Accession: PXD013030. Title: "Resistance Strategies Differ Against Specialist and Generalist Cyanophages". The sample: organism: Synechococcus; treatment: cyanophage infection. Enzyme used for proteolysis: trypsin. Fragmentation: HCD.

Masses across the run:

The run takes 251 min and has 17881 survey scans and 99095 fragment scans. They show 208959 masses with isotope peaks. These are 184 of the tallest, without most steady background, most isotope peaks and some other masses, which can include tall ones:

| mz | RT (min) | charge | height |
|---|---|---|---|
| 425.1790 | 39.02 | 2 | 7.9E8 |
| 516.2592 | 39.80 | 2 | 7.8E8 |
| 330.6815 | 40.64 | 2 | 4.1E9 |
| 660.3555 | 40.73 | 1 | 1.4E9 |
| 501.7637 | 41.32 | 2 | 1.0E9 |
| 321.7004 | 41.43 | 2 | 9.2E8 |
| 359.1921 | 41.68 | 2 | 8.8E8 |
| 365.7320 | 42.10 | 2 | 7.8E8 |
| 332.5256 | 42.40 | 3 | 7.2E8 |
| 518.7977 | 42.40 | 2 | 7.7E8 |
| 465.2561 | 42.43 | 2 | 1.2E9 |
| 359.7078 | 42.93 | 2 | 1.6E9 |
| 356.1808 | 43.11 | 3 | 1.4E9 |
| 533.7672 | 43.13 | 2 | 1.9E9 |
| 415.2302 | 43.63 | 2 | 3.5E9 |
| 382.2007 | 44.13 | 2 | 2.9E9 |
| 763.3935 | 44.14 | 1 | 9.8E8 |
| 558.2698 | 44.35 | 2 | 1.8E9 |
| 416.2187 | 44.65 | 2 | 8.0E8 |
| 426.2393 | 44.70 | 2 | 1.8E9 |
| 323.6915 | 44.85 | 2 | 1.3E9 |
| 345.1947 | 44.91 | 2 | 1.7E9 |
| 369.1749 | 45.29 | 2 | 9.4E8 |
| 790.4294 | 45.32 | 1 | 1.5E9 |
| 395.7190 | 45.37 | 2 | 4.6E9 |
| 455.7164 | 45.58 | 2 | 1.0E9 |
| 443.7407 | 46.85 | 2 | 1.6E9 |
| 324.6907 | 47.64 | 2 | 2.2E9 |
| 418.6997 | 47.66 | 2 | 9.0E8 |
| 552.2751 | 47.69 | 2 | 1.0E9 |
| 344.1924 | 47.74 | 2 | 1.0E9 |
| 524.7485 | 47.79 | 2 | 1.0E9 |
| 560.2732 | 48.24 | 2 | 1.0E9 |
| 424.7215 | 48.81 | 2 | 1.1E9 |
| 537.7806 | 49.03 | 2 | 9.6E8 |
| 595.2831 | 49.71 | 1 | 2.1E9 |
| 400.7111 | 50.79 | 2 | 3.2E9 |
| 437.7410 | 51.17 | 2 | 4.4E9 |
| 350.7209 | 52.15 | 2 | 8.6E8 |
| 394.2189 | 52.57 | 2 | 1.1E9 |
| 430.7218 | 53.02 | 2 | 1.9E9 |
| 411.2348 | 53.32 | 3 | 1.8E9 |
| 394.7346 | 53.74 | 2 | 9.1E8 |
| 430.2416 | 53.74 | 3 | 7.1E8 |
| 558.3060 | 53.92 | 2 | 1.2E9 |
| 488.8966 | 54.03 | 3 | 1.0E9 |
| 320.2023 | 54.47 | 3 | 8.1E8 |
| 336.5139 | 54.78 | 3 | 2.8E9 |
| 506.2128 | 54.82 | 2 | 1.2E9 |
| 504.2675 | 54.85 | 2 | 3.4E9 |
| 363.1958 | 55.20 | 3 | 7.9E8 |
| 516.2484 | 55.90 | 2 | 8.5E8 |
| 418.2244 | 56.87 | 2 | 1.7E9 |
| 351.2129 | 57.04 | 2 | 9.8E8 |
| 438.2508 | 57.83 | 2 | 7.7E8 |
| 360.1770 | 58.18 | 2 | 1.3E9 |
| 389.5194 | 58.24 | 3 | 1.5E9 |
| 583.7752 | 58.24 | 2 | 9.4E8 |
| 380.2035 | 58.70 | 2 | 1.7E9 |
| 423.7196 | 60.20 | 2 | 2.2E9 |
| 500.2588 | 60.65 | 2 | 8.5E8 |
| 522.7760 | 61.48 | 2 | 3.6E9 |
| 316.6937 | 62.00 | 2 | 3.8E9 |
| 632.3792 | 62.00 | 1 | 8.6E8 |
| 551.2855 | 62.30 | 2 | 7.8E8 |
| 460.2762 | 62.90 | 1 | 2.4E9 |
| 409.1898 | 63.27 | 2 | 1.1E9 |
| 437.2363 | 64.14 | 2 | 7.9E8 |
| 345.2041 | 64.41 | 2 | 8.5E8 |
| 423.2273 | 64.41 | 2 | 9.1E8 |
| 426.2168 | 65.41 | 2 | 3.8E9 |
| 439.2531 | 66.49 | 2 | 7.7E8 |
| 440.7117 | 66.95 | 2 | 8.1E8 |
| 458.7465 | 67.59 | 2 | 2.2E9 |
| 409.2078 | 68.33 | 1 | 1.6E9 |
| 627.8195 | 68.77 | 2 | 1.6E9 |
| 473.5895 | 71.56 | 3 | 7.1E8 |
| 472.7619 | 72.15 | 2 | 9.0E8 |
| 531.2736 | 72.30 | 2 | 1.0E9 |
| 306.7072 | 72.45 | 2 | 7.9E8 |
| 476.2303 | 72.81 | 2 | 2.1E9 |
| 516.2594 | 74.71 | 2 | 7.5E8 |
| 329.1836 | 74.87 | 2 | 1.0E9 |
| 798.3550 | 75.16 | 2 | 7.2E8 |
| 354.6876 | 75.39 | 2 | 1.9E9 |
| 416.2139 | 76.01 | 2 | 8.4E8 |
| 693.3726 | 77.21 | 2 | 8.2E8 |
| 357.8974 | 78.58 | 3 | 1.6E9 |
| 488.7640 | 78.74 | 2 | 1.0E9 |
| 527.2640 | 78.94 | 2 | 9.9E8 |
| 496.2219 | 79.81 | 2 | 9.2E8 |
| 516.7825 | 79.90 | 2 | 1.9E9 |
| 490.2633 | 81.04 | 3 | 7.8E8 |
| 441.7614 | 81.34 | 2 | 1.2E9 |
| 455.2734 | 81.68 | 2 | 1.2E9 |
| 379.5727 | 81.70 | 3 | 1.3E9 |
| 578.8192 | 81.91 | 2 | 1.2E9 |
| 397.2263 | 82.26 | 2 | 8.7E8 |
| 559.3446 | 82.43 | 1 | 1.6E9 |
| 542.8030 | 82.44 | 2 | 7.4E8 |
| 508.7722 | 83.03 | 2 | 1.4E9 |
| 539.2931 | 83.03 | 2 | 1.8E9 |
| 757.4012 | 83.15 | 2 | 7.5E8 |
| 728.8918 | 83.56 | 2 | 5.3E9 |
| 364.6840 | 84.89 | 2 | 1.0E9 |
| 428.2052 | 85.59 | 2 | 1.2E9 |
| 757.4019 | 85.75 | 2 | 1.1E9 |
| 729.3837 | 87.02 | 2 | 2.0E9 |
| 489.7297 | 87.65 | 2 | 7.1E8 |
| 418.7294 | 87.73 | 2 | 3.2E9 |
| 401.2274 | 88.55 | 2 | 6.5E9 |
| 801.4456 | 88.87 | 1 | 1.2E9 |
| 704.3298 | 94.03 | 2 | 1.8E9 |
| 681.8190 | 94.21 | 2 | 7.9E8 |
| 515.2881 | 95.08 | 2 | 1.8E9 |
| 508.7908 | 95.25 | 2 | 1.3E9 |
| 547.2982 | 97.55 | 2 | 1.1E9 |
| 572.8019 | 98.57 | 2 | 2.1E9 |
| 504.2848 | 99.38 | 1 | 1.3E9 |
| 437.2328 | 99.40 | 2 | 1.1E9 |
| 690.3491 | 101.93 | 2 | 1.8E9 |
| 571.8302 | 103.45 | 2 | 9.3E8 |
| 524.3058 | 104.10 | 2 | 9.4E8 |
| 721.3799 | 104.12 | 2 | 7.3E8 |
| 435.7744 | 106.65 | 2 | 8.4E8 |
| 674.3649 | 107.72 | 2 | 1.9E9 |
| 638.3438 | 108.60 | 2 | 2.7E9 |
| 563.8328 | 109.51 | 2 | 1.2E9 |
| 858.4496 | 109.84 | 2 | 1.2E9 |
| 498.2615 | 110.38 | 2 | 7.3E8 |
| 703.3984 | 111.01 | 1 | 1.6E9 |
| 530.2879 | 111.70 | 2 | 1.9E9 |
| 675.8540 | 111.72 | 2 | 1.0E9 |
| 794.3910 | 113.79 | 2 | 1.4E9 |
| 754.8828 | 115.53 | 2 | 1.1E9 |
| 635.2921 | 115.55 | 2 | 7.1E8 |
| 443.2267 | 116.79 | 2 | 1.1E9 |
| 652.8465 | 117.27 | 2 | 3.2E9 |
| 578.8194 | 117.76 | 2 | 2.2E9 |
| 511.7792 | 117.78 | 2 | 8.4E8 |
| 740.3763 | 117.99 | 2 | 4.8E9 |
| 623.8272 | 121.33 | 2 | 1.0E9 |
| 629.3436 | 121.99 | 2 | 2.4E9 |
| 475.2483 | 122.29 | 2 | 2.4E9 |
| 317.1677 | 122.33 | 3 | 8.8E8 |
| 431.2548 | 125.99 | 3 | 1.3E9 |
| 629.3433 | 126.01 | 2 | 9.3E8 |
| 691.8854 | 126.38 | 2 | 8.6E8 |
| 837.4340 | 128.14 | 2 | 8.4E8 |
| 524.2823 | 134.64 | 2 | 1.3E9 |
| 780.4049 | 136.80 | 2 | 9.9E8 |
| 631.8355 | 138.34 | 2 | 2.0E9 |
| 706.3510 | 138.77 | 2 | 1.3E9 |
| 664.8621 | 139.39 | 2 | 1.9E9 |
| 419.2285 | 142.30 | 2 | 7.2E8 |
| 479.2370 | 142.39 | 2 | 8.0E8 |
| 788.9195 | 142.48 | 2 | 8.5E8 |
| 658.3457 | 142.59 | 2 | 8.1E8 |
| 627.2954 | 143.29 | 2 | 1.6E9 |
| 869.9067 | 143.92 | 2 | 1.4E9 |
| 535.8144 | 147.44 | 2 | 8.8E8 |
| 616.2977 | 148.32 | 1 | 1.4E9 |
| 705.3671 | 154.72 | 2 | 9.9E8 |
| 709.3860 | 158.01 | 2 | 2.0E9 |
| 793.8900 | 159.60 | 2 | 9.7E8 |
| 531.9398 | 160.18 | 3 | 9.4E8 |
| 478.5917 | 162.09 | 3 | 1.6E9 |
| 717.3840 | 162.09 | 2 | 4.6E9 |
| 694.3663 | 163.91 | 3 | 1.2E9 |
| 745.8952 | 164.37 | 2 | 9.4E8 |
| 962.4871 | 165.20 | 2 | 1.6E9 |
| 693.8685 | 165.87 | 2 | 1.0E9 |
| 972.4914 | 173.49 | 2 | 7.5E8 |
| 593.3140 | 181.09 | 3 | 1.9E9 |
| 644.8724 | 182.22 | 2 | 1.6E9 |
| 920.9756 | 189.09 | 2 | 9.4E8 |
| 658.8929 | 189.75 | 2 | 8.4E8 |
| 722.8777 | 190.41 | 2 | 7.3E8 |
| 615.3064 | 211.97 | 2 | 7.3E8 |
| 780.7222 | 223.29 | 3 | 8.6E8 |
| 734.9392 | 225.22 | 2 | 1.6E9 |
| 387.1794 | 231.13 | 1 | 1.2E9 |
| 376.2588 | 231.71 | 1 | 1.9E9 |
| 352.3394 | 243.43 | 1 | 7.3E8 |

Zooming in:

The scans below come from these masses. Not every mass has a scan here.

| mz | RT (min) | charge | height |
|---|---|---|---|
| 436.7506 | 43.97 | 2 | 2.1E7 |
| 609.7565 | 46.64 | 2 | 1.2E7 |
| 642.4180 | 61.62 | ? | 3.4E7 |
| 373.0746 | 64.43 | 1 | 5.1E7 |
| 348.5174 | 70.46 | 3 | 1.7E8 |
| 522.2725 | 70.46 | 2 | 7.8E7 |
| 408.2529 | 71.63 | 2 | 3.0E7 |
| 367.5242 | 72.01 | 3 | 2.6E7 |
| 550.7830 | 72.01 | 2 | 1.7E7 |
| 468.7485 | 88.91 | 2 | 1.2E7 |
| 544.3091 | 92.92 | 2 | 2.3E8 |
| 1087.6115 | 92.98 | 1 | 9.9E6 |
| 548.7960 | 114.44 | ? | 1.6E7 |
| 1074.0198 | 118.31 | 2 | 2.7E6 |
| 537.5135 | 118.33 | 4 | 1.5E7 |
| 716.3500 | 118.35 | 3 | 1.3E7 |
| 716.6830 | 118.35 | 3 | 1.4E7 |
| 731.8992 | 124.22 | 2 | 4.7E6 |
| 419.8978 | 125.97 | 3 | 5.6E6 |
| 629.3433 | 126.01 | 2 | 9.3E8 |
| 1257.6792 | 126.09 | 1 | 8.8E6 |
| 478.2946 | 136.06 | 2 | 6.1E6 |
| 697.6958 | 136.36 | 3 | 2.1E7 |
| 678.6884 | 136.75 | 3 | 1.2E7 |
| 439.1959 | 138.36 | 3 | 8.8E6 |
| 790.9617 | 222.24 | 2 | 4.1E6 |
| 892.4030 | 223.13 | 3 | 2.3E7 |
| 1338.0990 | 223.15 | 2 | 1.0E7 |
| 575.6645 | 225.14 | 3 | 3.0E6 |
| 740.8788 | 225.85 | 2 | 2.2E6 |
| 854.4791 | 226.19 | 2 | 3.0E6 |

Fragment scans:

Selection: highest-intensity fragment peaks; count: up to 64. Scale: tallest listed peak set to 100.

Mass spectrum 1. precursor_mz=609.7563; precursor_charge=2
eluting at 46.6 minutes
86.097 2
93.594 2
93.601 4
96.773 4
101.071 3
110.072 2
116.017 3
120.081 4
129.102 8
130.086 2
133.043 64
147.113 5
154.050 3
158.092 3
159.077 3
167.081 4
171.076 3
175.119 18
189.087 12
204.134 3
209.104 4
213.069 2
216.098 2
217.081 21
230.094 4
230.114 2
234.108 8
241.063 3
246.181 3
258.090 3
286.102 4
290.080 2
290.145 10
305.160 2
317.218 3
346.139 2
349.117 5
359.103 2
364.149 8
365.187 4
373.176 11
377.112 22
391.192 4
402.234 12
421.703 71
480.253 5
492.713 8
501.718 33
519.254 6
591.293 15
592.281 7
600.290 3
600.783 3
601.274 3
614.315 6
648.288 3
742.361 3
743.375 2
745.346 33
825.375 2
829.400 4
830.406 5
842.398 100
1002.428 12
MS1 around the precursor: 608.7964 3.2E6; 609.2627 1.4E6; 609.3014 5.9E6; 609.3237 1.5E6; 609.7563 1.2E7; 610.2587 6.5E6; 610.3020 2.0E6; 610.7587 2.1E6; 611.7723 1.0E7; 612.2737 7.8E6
Annotated peaks:
101.071 → immonium Q
133.043 → immonium C(cam)
158.092 → y1-NH3
175.119 → y1
189.087 → a2
216.098 → internal QS
217.081 → b2
230.094 → internal C[+57.0215]P-CO
258.090 → internal C[+57.0215]P
290.080 → internal EC[+57.0215]
349.117 → a3
359.103 → b3-H2O
373.176 → y6++
377.112 → b3
391.192 → y3
421.703 → y7++
492.713 → y8-H2O++
501.718 → y8++
519.254 → y4
648.288 → y5
745.346 → y6
825.375 → y7-NH3
842.398 → y7
1002.428 → y8
Peptide candidates:
1) SEC[+57.0215]PPEQSER (confidence 0.99)

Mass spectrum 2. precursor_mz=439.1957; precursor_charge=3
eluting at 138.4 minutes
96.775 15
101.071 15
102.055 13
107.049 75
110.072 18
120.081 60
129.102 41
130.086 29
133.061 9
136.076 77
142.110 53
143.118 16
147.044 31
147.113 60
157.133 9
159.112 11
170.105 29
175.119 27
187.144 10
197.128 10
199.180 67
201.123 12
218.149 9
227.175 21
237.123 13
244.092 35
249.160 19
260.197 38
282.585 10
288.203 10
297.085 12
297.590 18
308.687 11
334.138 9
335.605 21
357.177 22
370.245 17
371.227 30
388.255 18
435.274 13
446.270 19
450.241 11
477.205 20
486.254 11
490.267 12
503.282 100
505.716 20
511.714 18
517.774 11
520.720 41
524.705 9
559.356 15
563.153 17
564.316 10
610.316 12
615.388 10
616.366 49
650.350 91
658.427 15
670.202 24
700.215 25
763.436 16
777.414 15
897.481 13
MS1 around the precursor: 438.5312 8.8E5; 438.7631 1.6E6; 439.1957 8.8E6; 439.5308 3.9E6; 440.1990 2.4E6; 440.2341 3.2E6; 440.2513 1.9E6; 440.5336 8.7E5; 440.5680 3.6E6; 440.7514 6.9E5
Annotated peaks: none made
Peptide candidates: unknown

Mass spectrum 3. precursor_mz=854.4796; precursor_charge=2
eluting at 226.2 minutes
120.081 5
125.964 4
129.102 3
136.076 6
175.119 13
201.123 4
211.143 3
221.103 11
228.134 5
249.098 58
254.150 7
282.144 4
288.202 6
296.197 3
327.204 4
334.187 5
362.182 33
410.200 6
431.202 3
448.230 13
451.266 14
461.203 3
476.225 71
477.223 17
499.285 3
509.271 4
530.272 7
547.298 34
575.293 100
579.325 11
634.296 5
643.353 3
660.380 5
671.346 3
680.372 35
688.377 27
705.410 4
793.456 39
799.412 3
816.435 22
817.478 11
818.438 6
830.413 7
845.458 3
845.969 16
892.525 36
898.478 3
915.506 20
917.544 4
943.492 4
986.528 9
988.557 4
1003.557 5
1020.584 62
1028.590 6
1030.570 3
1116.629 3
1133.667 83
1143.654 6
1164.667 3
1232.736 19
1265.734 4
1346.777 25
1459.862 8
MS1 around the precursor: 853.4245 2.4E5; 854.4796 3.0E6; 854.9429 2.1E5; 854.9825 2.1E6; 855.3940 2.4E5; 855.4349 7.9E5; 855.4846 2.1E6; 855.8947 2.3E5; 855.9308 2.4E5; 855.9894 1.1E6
Annotated peaks:
136.076 → immonium Y
175.119 → y1
221.103 → a2
228.134 → internal LN
249.098 → b2
288.202 → y2
327.204 → internal LNV
334.187 → a3
362.182 → b3
448.230 → a4
451.266 → y3
476.225 → b4
547.298 → a5
575.293 → b5
579.325 → y4
660.380 → a6
671.346 → b6-NH3
680.372 → y5
688.377 → b6
793.456 → y6
799.412 → b7-NH3
816.435 → b7
845.969 → prec-NH3++
892.525 → y7
898.478 → b8-NH3
915.506 → b8
1003.557 → y8-NH3
1020.584 → y8
1028.590 → b9
1133.667 → y9
1232.736 → y10
1346.777 → y11
1459.862 → y12
Peptide candidates:
1) [-17.0265]-QHLNVLQVITQYLR (confidence 0.99)

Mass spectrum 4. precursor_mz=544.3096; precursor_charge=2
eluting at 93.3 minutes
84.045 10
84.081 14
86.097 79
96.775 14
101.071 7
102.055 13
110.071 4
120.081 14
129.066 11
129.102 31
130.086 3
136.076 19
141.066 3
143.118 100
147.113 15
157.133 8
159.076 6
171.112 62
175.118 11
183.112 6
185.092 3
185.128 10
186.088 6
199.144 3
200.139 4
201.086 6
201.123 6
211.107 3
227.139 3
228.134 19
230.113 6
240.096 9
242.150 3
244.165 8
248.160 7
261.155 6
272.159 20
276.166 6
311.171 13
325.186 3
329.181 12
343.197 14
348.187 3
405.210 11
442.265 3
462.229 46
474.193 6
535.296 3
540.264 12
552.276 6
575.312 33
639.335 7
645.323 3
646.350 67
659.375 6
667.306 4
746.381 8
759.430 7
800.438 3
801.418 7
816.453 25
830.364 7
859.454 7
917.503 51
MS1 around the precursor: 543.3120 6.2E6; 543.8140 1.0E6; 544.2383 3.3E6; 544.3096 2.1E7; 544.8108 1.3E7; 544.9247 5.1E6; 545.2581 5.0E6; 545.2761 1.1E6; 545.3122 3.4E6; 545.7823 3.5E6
Annotated peaks:
84.081 → immonium K-NH3
86.097 → immonium L/I
129.102 → y1-H2O
130.086 → y1-NH3
141.066 → internal TG-H2O
143.118 → a2
147.113 → y1
157.133 → internal IA-CO
159.076 → internal TG
171.112 → b2
183.112 → internal VT-H2O
185.128 → internal IA
201.123 → internal VT
228.134 → internal LGG
242.150 → internal GIA
244.165 → a3
261.155 → y2
272.159 → b3
311.171 → b4-H2O
329.181 → b4
343.197 → internal TGIA
348.187 → y3
405.210 → y4
442.265 → b5
462.229 → y5
575.312 → y6
646.350 → y7
759.430 → y8
816.453 → y9
917.503 → y10
Peptide candidates:
1) AVTGIALGGSNK (confidence 0.99)

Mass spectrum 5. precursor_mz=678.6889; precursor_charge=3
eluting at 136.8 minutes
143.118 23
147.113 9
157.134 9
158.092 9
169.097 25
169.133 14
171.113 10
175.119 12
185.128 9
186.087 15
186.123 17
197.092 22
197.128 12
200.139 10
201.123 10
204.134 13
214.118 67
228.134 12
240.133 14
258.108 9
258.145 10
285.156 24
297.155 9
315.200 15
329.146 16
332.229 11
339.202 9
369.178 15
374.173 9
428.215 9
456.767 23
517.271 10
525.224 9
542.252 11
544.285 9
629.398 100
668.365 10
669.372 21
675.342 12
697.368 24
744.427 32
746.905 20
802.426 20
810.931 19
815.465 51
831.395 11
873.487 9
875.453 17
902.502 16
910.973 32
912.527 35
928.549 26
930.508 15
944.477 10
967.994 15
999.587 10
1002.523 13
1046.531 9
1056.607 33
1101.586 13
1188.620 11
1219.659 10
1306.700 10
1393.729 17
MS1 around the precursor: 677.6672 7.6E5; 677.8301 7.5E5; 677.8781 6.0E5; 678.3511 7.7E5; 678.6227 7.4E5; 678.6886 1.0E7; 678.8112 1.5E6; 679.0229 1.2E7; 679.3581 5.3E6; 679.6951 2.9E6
Annotated peaks:
147.113 → y1
157.134 → internal AL-CO
158.092 → internal NA-CO
185.128 → internal AL
186.087 → internal NA
186.123 → a2
197.092 → b2-NH3
200.139 → internal QV-CO
201.123 → internal SL
204.134 → y2
214.118 → b2
228.134 → internal QV
258.108 → internal EQ
285.156 → b3
315.200 → y6++
329.146 → internal AEQ
332.229 → y3
428.215 → internal AEQV
525.224 → b5-NH3
542.252 → b5
629.398 → y6
697.368 → y14++
744.427 → y7
746.905 → y15++
802.426 → y16-NH3++
810.931 → y16++
815.465 → y8
875.453 → y17++
910.973 → y18++
928.549 → y9
944.477 → b19++
967.994 → y19++
999.587 → y10
1056.607 → y11
1219.659 → y12
1306.700 → y13
1393.729 → y14
Peptide candidates:
1) VNAEQVSSYGALADPSLKGK (confidence 0.99)

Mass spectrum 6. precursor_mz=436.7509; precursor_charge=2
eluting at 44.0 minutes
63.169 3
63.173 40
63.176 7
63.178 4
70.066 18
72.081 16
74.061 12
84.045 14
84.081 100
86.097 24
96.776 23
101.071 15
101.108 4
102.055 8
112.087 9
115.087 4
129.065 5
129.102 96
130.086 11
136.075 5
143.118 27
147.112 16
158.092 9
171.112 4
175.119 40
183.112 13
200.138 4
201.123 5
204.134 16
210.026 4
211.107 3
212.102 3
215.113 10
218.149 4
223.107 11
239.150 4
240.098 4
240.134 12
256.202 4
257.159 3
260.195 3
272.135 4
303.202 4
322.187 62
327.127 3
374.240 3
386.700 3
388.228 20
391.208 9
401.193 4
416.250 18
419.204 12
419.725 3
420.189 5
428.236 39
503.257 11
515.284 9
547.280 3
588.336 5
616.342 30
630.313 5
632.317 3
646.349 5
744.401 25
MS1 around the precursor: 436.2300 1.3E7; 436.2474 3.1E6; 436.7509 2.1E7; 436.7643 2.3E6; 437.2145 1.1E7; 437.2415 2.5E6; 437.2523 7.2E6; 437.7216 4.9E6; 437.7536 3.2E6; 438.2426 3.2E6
Annotated peaks:
72.081 → immonium V
84.045 → immonium Q-NH3
84.081 → immonium K-NH3
86.097 → immonium L/I
101.071 → immonium Q
101.108 → a1
112.087 → immonium R-NH3
158.092 → y1-NH3
175.119 → y1
239.150 → b2-H2O
240.134 → b2-NH3
257.159 → b2
272.135 → y2-NH3
388.228 → y3
428.236 → prec-NH3++
503.257 → y4
616.342 → y5
744.401 → y6
Peptide candidates:
1) KQLDVNR (confidence 0.99)

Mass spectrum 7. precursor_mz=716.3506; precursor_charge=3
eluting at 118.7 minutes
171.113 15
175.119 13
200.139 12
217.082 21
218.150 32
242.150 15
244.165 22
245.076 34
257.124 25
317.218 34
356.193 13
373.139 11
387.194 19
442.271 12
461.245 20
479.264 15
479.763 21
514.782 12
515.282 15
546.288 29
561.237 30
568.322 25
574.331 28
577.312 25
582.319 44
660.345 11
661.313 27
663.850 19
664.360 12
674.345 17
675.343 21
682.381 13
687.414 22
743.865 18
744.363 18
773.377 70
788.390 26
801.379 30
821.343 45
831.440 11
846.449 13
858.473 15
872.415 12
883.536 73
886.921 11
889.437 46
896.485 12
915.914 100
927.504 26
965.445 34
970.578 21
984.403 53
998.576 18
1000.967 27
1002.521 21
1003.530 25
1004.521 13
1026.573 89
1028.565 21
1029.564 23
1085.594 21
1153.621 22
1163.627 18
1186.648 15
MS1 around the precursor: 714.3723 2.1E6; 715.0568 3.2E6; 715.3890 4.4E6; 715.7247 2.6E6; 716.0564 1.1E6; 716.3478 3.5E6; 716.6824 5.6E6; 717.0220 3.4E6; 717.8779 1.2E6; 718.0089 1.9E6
Annotated peaks:
171.113 → internal VA
200.139 → y2-H2O
218.150 → y2
317.218 → y3
546.288 → y6
561.237 → y10++
582.319 → b11++
660.345 → b6
661.313 → y7
663.850 → b12++
743.865 → b13++
744.363 → b13++ iso1
801.379 → b14++
821.343 → y8
886.921 → y16++
915.914 → b17++
927.504 → b9
965.445 → b18++
984.403 → y9
998.576 → a10
1000.967 → b19++
1026.573 → b10
1163.627 → b11
Peptide candidates:
1) GGFIERPVAVHYC[+57.0215]N[+0.9840]GGDVAK (confidence 0.99)

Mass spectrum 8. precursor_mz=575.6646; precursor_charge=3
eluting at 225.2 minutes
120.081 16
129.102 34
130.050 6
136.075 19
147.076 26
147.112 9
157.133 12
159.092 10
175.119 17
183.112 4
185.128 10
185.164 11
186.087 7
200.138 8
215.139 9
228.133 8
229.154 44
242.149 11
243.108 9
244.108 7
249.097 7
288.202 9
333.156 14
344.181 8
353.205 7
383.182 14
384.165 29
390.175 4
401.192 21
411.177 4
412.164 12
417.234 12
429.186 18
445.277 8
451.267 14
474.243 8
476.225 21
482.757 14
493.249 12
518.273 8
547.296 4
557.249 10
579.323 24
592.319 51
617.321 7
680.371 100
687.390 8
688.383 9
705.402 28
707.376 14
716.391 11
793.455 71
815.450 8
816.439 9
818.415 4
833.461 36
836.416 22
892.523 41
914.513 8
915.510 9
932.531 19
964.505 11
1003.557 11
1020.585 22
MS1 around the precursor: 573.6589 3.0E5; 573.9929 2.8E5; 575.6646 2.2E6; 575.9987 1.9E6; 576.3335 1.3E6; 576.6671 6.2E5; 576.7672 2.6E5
Against scan 3, the neutral mass is about 17.03 Da heavier. Recurring here: scan 3's y1, y2, y3, y4, y5, y6, y7 and y8. Moved by the same mass: that scan's b4 to 493.249, b5 to 592.319, b6 to 705.402, b7 to 833.461, b8 to 932.531.
Annotated peaks:
136.075 → immonium Y
175.119 → y1
200.138 → internal LN-CO
215.139 → internal IT
228.133 → internal LN
242.149 → internal LQ
249.097 → b2-NH3
288.202 → y2
353.205 → b6++
417.234 → b7++
451.267 → y3
476.225 → b4-NH3
493.249 → b4
579.323 → y4
592.319 → b5
680.371 → y5
687.390 → b6-H2O
705.402 → b6
793.455 → y6
815.450 → b7-H2O
816.439 → b7-NH3
833.461 → b7
892.523 → y7
914.513 → b8-H2O
915.510 → b8-NH3
932.531 → b8
1003.557 → y8-NH3
1020.585 → y8
Peptide candidates:
1) QHLNVLQVITQYLR (confidence 0.99)

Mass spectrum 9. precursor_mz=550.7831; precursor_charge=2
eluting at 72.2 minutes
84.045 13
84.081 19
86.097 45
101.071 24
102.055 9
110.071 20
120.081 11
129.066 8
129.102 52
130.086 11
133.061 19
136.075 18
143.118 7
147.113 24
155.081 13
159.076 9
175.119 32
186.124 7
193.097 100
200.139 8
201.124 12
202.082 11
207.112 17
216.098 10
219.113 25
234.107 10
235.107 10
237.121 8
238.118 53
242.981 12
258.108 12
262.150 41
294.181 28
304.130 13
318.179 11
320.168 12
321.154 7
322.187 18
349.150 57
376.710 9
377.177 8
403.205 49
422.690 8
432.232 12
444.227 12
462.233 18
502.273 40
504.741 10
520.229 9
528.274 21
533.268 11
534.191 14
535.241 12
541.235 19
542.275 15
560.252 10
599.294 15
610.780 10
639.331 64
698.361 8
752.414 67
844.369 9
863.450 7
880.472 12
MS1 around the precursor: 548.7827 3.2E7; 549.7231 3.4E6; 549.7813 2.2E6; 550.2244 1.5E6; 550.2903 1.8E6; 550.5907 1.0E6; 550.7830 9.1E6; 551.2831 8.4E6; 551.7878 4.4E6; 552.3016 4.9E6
Annotated peaks:
84.045 → immonium Q-NH3
86.097 → immonium L/I
101.071 → immonium Q
110.071 → immonium H
136.075 → immonium Y
175.119 → y1
193.097 → a1
320.168 → y6++
321.154 → a2
349.150 → b2
376.710 → y7++
403.205 → y4
432.232 → y8-NH3++
444.227 → b3-H2O
462.233 → b3
502.273 → y5
599.294 → b4
639.331 → y6
698.361 → b5
752.414 → y7
863.450 → y8-NH3
880.472 → y8
Peptide candidates:
1) [+57.0215]-YQLHVGGNR (confidence 0.85)

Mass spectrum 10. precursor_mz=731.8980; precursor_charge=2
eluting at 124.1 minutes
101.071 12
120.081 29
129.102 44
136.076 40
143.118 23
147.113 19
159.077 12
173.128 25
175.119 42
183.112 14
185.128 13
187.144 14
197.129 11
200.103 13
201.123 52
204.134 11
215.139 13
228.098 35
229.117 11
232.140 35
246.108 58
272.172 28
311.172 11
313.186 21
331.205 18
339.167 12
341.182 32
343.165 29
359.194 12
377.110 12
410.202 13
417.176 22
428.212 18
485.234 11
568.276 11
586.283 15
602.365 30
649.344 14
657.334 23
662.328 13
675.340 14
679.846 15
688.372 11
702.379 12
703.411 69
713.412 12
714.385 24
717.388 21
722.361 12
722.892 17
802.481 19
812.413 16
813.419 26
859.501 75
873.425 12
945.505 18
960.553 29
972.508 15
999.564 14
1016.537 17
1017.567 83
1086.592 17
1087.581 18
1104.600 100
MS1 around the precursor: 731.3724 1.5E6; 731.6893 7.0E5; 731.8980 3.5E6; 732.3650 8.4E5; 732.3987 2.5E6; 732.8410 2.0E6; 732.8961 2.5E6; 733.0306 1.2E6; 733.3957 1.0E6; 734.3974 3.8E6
Annotated peaks:
159.077 → internal GT
173.128 → internal LS-CO
175.119 → y1
183.112 → internal LS-H2O
187.144 → internal TL-CO
197.129 → internal TL-H2O
201.123 → internal LS
215.139 → internal TL
228.098 → b3-H2O
232.140 → y2
246.108 → b3
331.205 → y3
341.182 → b4-H2O
359.194 → b4
428.212 → b5-H2O
485.234 → b6-H2O
586.283 → b7-H2O
602.365 → y6
688.372 → y15++
703.411 → y7
722.892 → prec-H2O++
802.481 → y8
859.501 → y9
960.553 → y10
999.564 → y11-H2O
1017.567 → y11
1086.592 → y12-H2O
1087.581 → y12-NH3
1104.600 → y12
Peptide candidates:
1) SGTLSGTGVTGTLVGR (confidence 0.99)

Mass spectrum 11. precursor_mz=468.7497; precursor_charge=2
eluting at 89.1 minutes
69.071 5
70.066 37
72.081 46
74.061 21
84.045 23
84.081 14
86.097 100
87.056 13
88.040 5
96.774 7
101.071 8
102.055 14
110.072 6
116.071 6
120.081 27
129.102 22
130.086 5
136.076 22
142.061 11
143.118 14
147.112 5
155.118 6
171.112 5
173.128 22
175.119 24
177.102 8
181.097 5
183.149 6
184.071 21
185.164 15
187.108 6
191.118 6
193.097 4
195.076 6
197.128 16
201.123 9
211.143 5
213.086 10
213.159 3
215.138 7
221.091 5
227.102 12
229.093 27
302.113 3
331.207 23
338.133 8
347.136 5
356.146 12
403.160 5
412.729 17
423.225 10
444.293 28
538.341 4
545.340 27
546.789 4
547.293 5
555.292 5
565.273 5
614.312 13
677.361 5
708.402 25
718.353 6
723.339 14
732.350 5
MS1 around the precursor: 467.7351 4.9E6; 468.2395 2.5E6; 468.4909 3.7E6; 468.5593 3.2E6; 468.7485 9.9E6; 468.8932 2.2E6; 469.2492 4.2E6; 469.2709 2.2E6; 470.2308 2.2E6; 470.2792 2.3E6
Annotated peaks:
72.081 → immonium V
74.061 → immonium T
86.097 → immonium L/I
87.056 → a1
136.076 → immonium Y
175.119 → y1
229.093 → b2
331.207 → y3
444.293 → y4
545.340 → y5
708.402 → y6
Peptide candidates:
1) [+57.0215]-GNYTLGVR (confidence 0.70)

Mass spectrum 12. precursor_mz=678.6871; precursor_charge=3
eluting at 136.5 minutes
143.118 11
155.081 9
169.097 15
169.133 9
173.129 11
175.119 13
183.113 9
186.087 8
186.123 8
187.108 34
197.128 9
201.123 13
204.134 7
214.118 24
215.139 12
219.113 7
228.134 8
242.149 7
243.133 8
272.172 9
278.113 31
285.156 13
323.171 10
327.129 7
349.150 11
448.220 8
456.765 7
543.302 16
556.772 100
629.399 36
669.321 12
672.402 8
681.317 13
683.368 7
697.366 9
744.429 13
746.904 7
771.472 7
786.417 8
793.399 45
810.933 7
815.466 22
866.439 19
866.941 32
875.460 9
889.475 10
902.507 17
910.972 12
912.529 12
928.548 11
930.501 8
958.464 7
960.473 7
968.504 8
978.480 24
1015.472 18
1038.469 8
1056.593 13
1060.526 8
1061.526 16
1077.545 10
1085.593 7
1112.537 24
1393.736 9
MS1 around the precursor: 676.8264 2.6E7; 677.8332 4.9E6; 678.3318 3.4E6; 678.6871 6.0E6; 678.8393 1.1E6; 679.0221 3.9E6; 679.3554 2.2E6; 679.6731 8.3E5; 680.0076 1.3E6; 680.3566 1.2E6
Same precursor as scan 5 and at about the same time. The peaks in common include that scan's y9, y11, y14, y14++, y15++, y16++, y17++ and y18++.
Annotated peaks:
186.123 → a2
187.108 → y2-NH3
204.134 → y2
214.118 → b2
242.149 → internal GAL
285.156 → b3
629.399 → y6
697.366 → y14++
744.429 → y7
746.904 → y15++
810.933 → y16++
815.466 → y8
866.439 → y17-H2O++
866.941 → y17-NH3++
875.460 → y17++
910.972 → y18++
928.548 → y9
1056.593 → y11
1393.736 → y14
Peptide candidates:
1) VNAEQVSSYGALADPSLKGK (confidence 0.99)

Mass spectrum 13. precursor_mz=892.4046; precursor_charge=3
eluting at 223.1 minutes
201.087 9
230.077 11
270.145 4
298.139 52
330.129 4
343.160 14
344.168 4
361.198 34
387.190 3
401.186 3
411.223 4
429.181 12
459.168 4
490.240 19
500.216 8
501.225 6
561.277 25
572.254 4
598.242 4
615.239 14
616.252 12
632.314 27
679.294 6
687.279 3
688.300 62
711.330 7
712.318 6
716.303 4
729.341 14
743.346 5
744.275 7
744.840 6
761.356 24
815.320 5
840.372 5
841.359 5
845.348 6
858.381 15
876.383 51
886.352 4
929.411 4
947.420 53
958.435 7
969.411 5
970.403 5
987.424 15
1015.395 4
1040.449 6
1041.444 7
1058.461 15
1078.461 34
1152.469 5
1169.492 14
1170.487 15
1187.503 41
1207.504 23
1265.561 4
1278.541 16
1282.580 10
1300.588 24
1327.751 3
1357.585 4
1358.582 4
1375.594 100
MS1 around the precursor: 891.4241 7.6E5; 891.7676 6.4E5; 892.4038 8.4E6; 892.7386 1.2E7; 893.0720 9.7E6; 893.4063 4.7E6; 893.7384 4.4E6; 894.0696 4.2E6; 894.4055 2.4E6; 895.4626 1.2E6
Annotated peaks:
201.087 → internal EA
230.077 → b2
298.139 → internal PAE
330.129 → internal EEA
343.160 → b3
344.168 → y2-NH3
361.198 → y2
411.223 → internal AEIP
429.181 → internal PAEM
459.168 → internal EEAE
490.240 → y3
500.216 → internal PAEMA
501.225 → b5
561.277 → y4
598.242 → b6-H2O
615.239 → internal PAEMAD
616.252 → b6
632.314 → y5
679.294 → y12-H2O++
688.300 → y12++
711.330 → b7-H2O
712.318 → b7-NH3
729.341 → b7
743.346 → y6-H2O
744.840 → y13++
761.356 → y6
840.372 → b8-H2O
841.359 → b8-NH3
858.381 → b8
876.383 → y7
929.411 → y8-H2O
947.420 → y8
969.411 → b9-H2O
970.403 → b9-NH3
987.424 → b9
1040.449 → b10-H2O
1041.444 → b10-NH3
1058.461 → b10
1078.461 → y9
1169.492 → b11-H2O
1170.487 → b11-NH3
1187.503 → b11
1207.504 → y10
1278.541 → y11
1282.580 → b12-H2O
1300.588 → b12
1357.585 → y12-H2O
1358.582 → y12-H2O iso1
1375.594 → y12
Peptide candidates:
1) NDLGTDIEEAEIPAEMADEAAEWR (confidence 0.90)

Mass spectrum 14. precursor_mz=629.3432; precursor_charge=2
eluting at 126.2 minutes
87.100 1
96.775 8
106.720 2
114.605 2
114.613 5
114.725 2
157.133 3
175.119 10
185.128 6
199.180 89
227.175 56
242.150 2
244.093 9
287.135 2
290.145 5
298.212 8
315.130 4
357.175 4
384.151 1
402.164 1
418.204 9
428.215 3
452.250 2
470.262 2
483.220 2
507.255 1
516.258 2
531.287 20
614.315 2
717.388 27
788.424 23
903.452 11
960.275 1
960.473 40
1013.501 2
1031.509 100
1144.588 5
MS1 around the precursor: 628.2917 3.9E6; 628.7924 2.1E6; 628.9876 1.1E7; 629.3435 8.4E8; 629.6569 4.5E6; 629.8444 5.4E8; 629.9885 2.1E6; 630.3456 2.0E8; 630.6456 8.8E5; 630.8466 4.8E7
Annotated peaks:
157.133 → internal LA-CO
175.119 → y1
185.128 → internal LA
199.180 → a2
227.175 → b2
242.150 → internal LQ
244.093 → internal QD
290.145 → y2
298.212 → b3
315.130 → internal AGDA
357.175 → internal LQD
418.204 → y3
452.250 → b5-H2O
470.262 → b5
507.255 → y10-H2O++
516.258 → y10++
531.287 → y4
717.388 → y6
788.424 → y7
903.452 → y8
960.473 → y9
1013.501 → y10-H2O
1031.509 → y10
1144.588 → y11
Peptide candidates:
1) LLAGDASVLQDR (confidence 0.99)

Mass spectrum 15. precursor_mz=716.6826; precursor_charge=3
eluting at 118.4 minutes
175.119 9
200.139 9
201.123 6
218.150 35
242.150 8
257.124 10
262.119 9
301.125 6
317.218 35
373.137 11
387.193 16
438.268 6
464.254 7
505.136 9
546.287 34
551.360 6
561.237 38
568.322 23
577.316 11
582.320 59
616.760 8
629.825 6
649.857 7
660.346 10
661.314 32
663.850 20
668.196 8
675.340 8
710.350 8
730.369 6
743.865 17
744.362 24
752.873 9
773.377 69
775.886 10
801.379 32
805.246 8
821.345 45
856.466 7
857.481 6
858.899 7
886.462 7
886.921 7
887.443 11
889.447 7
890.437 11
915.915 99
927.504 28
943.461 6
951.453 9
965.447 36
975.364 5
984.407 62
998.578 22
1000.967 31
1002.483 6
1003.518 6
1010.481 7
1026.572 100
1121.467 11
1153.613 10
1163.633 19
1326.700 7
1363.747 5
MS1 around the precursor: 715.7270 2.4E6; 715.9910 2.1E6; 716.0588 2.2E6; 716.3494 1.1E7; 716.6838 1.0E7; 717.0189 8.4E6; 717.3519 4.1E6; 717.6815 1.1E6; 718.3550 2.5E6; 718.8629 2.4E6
Annotated peaks:
200.139 → y2-H2O
201.123 → y2-NH3
218.150 → y2
262.119 → b3
317.218 → y3
464.254 → b9++
546.287 → y6
561.237 → y10++
582.320 → b11++
660.346 → b6
661.314 → y7
663.850 → b12++
710.350 → prec-H2O+++
743.865 → b13++
744.362 → b13++ iso1
801.379 → b14++
821.345 → y8
856.466 → b8
886.921 → y16++
915.915 → b17++
927.504 → b9
943.461 → y17++
965.447 → b18++
984.407 → y9
998.578 → a10
1000.967 → b19++
1026.572 → b10
1121.467 → y10
1163.633 → b11
1326.700 → b12
Peptide candidates:
1) GGFIERPVAVHYC[+57.0215]N[+0.9840]GGDVAK via the M+1 peak (confidence 0.90)

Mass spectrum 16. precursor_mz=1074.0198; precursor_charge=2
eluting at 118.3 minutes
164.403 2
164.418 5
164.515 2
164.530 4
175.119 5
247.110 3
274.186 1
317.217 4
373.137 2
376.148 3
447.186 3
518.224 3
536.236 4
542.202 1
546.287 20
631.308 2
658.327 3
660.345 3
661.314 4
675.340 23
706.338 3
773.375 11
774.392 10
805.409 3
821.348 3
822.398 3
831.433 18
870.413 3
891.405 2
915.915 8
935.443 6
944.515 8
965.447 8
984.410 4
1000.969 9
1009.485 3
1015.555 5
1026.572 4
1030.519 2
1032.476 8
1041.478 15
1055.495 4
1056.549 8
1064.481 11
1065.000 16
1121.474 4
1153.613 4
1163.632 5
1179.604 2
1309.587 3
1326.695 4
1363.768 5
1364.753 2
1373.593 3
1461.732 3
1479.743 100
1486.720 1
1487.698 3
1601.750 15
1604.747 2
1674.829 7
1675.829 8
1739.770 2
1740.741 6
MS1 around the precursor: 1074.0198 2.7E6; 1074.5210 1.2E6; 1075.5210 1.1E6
The same neutral mass as scan 7, at another charge and at about the same time. The peaks in common include that scan's b17++, b18++, b19++, y3, y6, y7, y8 and y9.
Annotated peaks:
317.217 → y3
546.287 → y6
660.345 → b6
661.314 → y7
821.348 → y8
822.398 → y15++
915.915 → b17++
965.447 → b18++
984.410 → y9
1000.969 → b19++
1026.572 → b10
1121.474 → y10
1163.632 → b11
1326.695 → b12
1486.720 → b13
1487.698 → y14
1601.750 → b14
Peptide candidates:
1) GGFIERPVAVHYC[+57.0215]N[+0.9840]GGDVAK (confidence 0.99)

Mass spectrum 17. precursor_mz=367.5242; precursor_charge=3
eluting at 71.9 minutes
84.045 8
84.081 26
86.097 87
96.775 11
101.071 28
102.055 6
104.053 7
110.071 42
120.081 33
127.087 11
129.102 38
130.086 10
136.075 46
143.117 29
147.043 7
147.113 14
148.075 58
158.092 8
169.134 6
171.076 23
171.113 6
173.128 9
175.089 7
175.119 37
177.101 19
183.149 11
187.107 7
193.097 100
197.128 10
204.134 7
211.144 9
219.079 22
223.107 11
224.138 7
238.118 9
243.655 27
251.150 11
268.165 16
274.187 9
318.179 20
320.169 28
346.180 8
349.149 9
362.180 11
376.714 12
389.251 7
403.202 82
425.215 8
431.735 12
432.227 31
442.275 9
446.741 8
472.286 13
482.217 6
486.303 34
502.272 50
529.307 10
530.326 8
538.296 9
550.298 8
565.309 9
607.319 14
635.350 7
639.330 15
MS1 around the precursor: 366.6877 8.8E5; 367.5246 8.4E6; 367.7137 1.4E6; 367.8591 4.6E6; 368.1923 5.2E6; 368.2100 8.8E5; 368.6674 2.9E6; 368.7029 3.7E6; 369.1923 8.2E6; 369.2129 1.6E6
The same neutral mass as scan 9, at another charge and at about the same time. Recurring here: that scan's b2, y1, y4, y5, y6, y6++ and y7++.
Annotated peaks:
84.045 → immonium Q-NH3
86.097 → immonium L/I
101.071 → immonium Q
110.071 → immonium H
136.075 → immonium Y
158.092 → y1-NH3
175.119 → y1
193.097 → a1
251.150 → internal LH
320.169 → y6++
346.180 → y3
349.149 → b2
376.714 → y7++
403.202 → y4
432.227 → y8-NH3++
502.272 → y5
639.330 → y6
Peptide candidates:
1) [+57.0215]-YQLHVGGNR (confidence 0.70)

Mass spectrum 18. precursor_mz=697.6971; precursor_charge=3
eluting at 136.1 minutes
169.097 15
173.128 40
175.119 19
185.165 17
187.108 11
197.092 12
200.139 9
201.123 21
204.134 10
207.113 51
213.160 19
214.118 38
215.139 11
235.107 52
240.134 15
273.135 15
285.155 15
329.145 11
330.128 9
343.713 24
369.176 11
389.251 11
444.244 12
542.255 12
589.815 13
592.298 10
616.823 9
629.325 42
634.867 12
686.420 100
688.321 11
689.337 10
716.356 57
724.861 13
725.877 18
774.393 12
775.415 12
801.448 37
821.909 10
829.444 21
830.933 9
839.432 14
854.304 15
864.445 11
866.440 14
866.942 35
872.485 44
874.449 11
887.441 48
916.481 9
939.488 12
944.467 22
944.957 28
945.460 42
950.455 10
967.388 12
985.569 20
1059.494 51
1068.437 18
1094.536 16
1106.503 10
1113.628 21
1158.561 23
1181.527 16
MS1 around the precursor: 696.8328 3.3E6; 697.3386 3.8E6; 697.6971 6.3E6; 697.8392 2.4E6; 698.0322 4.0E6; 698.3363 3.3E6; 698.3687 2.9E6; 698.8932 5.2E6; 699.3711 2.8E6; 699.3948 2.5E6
Compared with scan 5, this peptide measures about 57.02 Da heavier. The peaks in common include that scan's b2, b3, b5 and y2. Shifted by that mass, divided by the ion's charge: that scan's y3 to 389.251, y6 to 686.420, y6++ to 343.713, y7 to 801.448, y8 to 872.485.
Annotated peaks:
187.108 → y2-NH3
197.092 → b2-NH3
204.134 → y2
214.118 → b2
285.155 → b3
329.145 → internal AEQ
343.713 → y6++
389.251 → y3
542.255 → b5
686.420 → y6
725.877 → y14++
775.415 → y15++
801.448 → y7
830.933 → y16-NH3++
872.485 → y8
939.488 → y18++
944.467 → b18++
985.569 → y9
1106.503 → b11
1113.628 → y11
Peptide candidates:
1) VNAEQVSSYGALADPSLK[+57.0215]GK (confidence 0.60)
2) VNAEQVSSYGALADPSLKGK[+57.0215] (confidence 0.15)
The fragments leave the site open.

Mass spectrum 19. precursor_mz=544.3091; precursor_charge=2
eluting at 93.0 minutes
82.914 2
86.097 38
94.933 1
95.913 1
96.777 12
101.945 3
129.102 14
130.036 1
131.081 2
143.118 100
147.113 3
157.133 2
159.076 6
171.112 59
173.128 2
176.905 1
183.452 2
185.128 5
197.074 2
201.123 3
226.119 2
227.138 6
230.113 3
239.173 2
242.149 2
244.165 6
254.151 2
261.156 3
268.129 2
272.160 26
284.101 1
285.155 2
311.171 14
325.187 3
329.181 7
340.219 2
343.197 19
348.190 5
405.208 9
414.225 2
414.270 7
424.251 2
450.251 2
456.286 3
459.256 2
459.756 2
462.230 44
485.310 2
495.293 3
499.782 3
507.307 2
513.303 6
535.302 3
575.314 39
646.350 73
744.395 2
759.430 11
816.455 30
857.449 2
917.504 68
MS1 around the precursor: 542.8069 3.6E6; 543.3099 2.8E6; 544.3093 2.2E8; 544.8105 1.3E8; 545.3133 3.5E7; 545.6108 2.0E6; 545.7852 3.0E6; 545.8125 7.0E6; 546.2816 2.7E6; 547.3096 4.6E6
Same precursor as scan 4 and at about the same time. The peaks in common include scan 4's y3, y4, y5, y6, y7, y8, y9 and y10.
Annotated peaks:
86.097 → immonium L/I
129.102 → y1-H2O
131.081 → internal TG-CO
143.118 → a2
147.113 → y1
157.133 → internal IA-CO
159.076 → internal TG
171.112 → b2
173.128 → internal VT-CO
185.128 → internal IA
201.123 → internal VT
242.149 → internal GIA
244.165 → a3
254.151 → b3-H2O
261.156 → y2
272.160 → b3
311.171 → b4-H2O
329.181 → b4
343.197 → internal TGIA
348.190 → y3
405.208 → y4
424.251 → b5-H2O
450.251 → y10-H2O++
459.256 → y10++
459.756 → y10++ iso1
462.230 → y5
485.310 → a6
495.293 → b6-H2O
499.782 → y11-H2O++
513.303 → b6
535.302 → prec-H2O++
575.314 → y6
646.350 → y7
759.430 → y8
816.455 → y9
917.504 → y10
Peptide candidates:
1) AVTGIALGGSNK (confidence 0.99)

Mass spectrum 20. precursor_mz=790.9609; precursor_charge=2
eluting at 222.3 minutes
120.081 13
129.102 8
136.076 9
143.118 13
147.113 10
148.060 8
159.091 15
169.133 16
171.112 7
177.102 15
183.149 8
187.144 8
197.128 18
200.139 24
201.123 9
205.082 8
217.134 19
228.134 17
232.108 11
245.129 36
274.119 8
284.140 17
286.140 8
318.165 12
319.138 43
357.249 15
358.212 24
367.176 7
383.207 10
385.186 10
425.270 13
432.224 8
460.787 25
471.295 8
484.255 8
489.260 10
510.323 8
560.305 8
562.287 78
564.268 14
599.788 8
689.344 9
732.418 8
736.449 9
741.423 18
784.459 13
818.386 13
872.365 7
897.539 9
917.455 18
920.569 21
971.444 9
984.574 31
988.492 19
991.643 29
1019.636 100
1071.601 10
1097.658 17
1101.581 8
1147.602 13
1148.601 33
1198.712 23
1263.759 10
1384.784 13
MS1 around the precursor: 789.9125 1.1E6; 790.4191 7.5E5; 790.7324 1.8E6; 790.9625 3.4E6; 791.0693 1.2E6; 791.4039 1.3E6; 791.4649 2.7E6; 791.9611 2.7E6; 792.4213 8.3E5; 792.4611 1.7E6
Annotated peaks:
129.102 → y1-H2O
147.113 → y1
159.091 → immonium W
169.133 → a2
197.128 → b2
357.249 → y3
367.176 → internal PWT-H2O
383.207 → b3
385.186 → internal PWT
471.295 → y4
484.255 → b4
732.418 → y13-H2O++
741.423 → y13++
784.459 → y7
897.539 → y8
984.574 → y9
1097.658 → y10
1198.712 → y11
1384.784 → y12
Peptide candidates:
1) VPWTISIEALNPIK (confidence 0.90)

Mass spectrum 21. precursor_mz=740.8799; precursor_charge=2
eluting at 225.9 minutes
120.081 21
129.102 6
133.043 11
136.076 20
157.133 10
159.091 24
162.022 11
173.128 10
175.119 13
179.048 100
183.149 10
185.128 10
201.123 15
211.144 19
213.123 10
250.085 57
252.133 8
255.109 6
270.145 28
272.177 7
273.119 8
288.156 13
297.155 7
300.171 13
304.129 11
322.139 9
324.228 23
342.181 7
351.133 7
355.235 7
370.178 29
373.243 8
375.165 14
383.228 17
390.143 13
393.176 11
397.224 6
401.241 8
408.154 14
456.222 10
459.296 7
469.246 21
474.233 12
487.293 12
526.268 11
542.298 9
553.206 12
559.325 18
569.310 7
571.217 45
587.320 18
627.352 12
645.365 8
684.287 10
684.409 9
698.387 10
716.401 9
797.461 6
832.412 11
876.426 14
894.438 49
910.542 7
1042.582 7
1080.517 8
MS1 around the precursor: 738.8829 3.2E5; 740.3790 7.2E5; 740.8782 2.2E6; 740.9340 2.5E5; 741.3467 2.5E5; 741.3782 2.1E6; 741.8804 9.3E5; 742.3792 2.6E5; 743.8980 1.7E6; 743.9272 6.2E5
Annotated peaks:
133.043 → immonium C(cam)
136.076 → immonium Y
159.091 → immonium W
173.128 → a2
179.048 → y1
183.149 → internal PL-CO
201.123 → b2
211.144 → internal PL
250.085 → y2
270.145 → b3-H2O
272.177 → internal LW-CO
288.156 → b3
300.171 → internal LW
304.129 → internal YGT-H2O
322.139 → internal YGT
324.228 → internal PLL
351.133 → y3
373.243 → a4
383.228 → b4-H2O
390.143 → y4-H2O
393.176 → internal YGTA
397.224 → internal LWP
401.241 → b4
408.154 → y4
474.233 → internal SSLW
487.293 → internal PLLY
553.206 → y5-H2O
559.325 → a5
569.310 → b5-H2O
571.217 → y5
587.320 → b5
797.461 → b7
876.426 → y8-H2O
894.438 → y8
910.542 → b8
1080.517 → y9
Peptide candidates:
1) LSSLWPLLYGTAC[+57.0215] (confidence 0.99)

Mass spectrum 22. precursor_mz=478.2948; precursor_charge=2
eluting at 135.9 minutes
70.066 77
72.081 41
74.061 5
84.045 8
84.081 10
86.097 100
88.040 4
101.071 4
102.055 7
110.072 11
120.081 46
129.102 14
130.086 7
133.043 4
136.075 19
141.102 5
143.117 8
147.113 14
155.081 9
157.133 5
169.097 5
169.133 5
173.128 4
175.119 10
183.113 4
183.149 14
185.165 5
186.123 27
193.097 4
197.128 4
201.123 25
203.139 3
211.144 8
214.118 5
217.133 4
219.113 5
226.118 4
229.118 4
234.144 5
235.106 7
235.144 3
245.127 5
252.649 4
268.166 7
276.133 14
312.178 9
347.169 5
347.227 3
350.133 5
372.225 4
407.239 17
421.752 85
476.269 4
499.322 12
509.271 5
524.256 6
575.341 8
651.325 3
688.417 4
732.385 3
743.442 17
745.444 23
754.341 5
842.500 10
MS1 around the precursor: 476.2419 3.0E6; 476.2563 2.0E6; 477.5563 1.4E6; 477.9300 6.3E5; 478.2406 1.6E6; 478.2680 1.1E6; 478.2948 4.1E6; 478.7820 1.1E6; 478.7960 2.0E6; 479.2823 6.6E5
Annotated peaks:
70.066 → immonium P
72.081 → immonium V
84.045 → immonium E-H2O
84.081 → immonium K-NH3
86.097 → immonium L/I
102.055 → immonium E
129.102 → y1-H2O
130.086 → y1-NH3
147.113 → y1
155.081 → internal PG
173.128 → internal LS-CO
183.113 → internal LS-H2O
183.149 → a2
201.123 → internal LS
211.144 → b2
229.118 → internal VE
234.144 → y2
268.166 → b3
347.227 → y3
421.752 → y8++
476.269 → y4
575.341 → y5
688.417 → y6
745.444 → y7
842.500 → y8
Peptide candidates:
1) LPGIVELSK (confidence 0.99)

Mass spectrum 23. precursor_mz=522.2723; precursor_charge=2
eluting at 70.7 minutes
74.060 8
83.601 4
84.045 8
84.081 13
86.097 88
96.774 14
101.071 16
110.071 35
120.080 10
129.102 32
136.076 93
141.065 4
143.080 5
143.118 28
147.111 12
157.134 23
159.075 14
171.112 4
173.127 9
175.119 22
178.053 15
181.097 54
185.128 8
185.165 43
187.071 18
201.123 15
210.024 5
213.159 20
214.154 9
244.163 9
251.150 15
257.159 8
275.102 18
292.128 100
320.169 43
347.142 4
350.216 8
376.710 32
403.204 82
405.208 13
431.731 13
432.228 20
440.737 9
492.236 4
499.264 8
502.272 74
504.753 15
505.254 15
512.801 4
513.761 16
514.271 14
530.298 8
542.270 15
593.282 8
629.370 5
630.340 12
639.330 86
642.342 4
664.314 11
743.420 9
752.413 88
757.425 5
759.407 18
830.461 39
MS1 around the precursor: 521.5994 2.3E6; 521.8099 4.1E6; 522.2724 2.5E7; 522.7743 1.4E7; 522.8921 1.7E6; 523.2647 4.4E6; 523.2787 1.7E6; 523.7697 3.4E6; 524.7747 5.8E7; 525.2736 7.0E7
Relative to scan 9, the neutral mass is about 57.02 Da lighter. Shared peaks include scan 9's y1, y4, y5, y6, y6++, y7 and y7++. Shifted by that mass: scan 9's b2 to 292.128, b3 to 405.208, b4 to 542.270.
Annotated peaks:
84.045 → immonium Q-NH3
86.097 → immonium L/I
101.071 → immonium Q
110.071 → immonium H
136.076 → immonium Y
175.119 → y1
251.150 → internal LH
275.102 → b2-NH3
292.128 → b2
320.169 → y6++
350.216 → internal LHV
376.710 → y7++
403.204 → y4
405.208 → b3
432.228 → y8-NH3++
440.737 → y8++
502.272 → y5
513.761 → prec-NH3++
514.271 → a4
542.270 → b4
639.330 → y6
752.413 → y7
Peptide candidates:
1) YQLHVGGNR (confidence 0.99)

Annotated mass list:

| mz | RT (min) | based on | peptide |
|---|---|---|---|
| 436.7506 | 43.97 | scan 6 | KQLDVNR |
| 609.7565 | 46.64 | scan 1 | SEC[+57.0215]PPEQSER |
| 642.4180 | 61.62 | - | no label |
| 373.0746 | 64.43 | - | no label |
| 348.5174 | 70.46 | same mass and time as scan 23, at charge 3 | YQLHVGGNR |
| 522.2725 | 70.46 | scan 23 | YQLHVGGNR |
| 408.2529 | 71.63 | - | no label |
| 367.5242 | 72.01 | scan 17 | [+57.0215]-YQLHVGGNR (uncertain) |
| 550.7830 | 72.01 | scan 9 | [+57.0215]-YQLHVGGNR |
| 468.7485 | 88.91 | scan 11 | [+57.0215]-GNYTLGVR (uncertain) |
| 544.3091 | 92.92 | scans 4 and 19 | AVTGIALGGSNK |
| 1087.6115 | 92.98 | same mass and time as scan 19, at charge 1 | AVTGIALGGSNK |
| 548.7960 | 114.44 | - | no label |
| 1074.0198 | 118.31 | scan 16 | GGFIERPVAVHYC[+57.0215]N[+0.9840]GGDVAK |
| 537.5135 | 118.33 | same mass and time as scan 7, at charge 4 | GGFIERPVAVHYC[+57.0215]N[+0.9840]GGDVAK |
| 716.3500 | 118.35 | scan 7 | GGFIERPVAVHYC[+57.0215]N[+0.9840]GGDVAK |
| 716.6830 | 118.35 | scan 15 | GGFIERPVAVHYC[+57.0215]N[+0.9840]GGDVAK via the M+1 peak |
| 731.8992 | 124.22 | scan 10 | SGTLSGTGVTGTLVGR |
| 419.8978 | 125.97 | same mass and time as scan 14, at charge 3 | LLAGDASVLQDR |
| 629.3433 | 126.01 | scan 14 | LLAGDASVLQDR |
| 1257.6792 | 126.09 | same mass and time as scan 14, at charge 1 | LLAGDASVLQDR |
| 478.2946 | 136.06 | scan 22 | LPGIVELSK |
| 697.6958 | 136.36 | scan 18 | VNAEQVSSYGALADPSLK[+57.0215]GK (uncertain) |
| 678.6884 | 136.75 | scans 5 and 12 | VNAEQVSSYGALADPSLKGK |
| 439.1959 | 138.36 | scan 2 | no label |
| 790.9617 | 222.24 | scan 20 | VPWTISIEALNPIK |
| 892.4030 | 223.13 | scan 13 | NDLGTDIEEAEIPAEMADEAAEWR |
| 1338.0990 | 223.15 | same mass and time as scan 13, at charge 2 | NDLGTDIEEAEIPAEMADEAAEWR |
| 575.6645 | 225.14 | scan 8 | QHLNVLQVITQYLR |
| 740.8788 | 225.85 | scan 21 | LSSLWPLLYGTAC[+57.0215] |
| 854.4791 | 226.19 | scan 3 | [-17.0265]-QHLNVLQVITQYLR |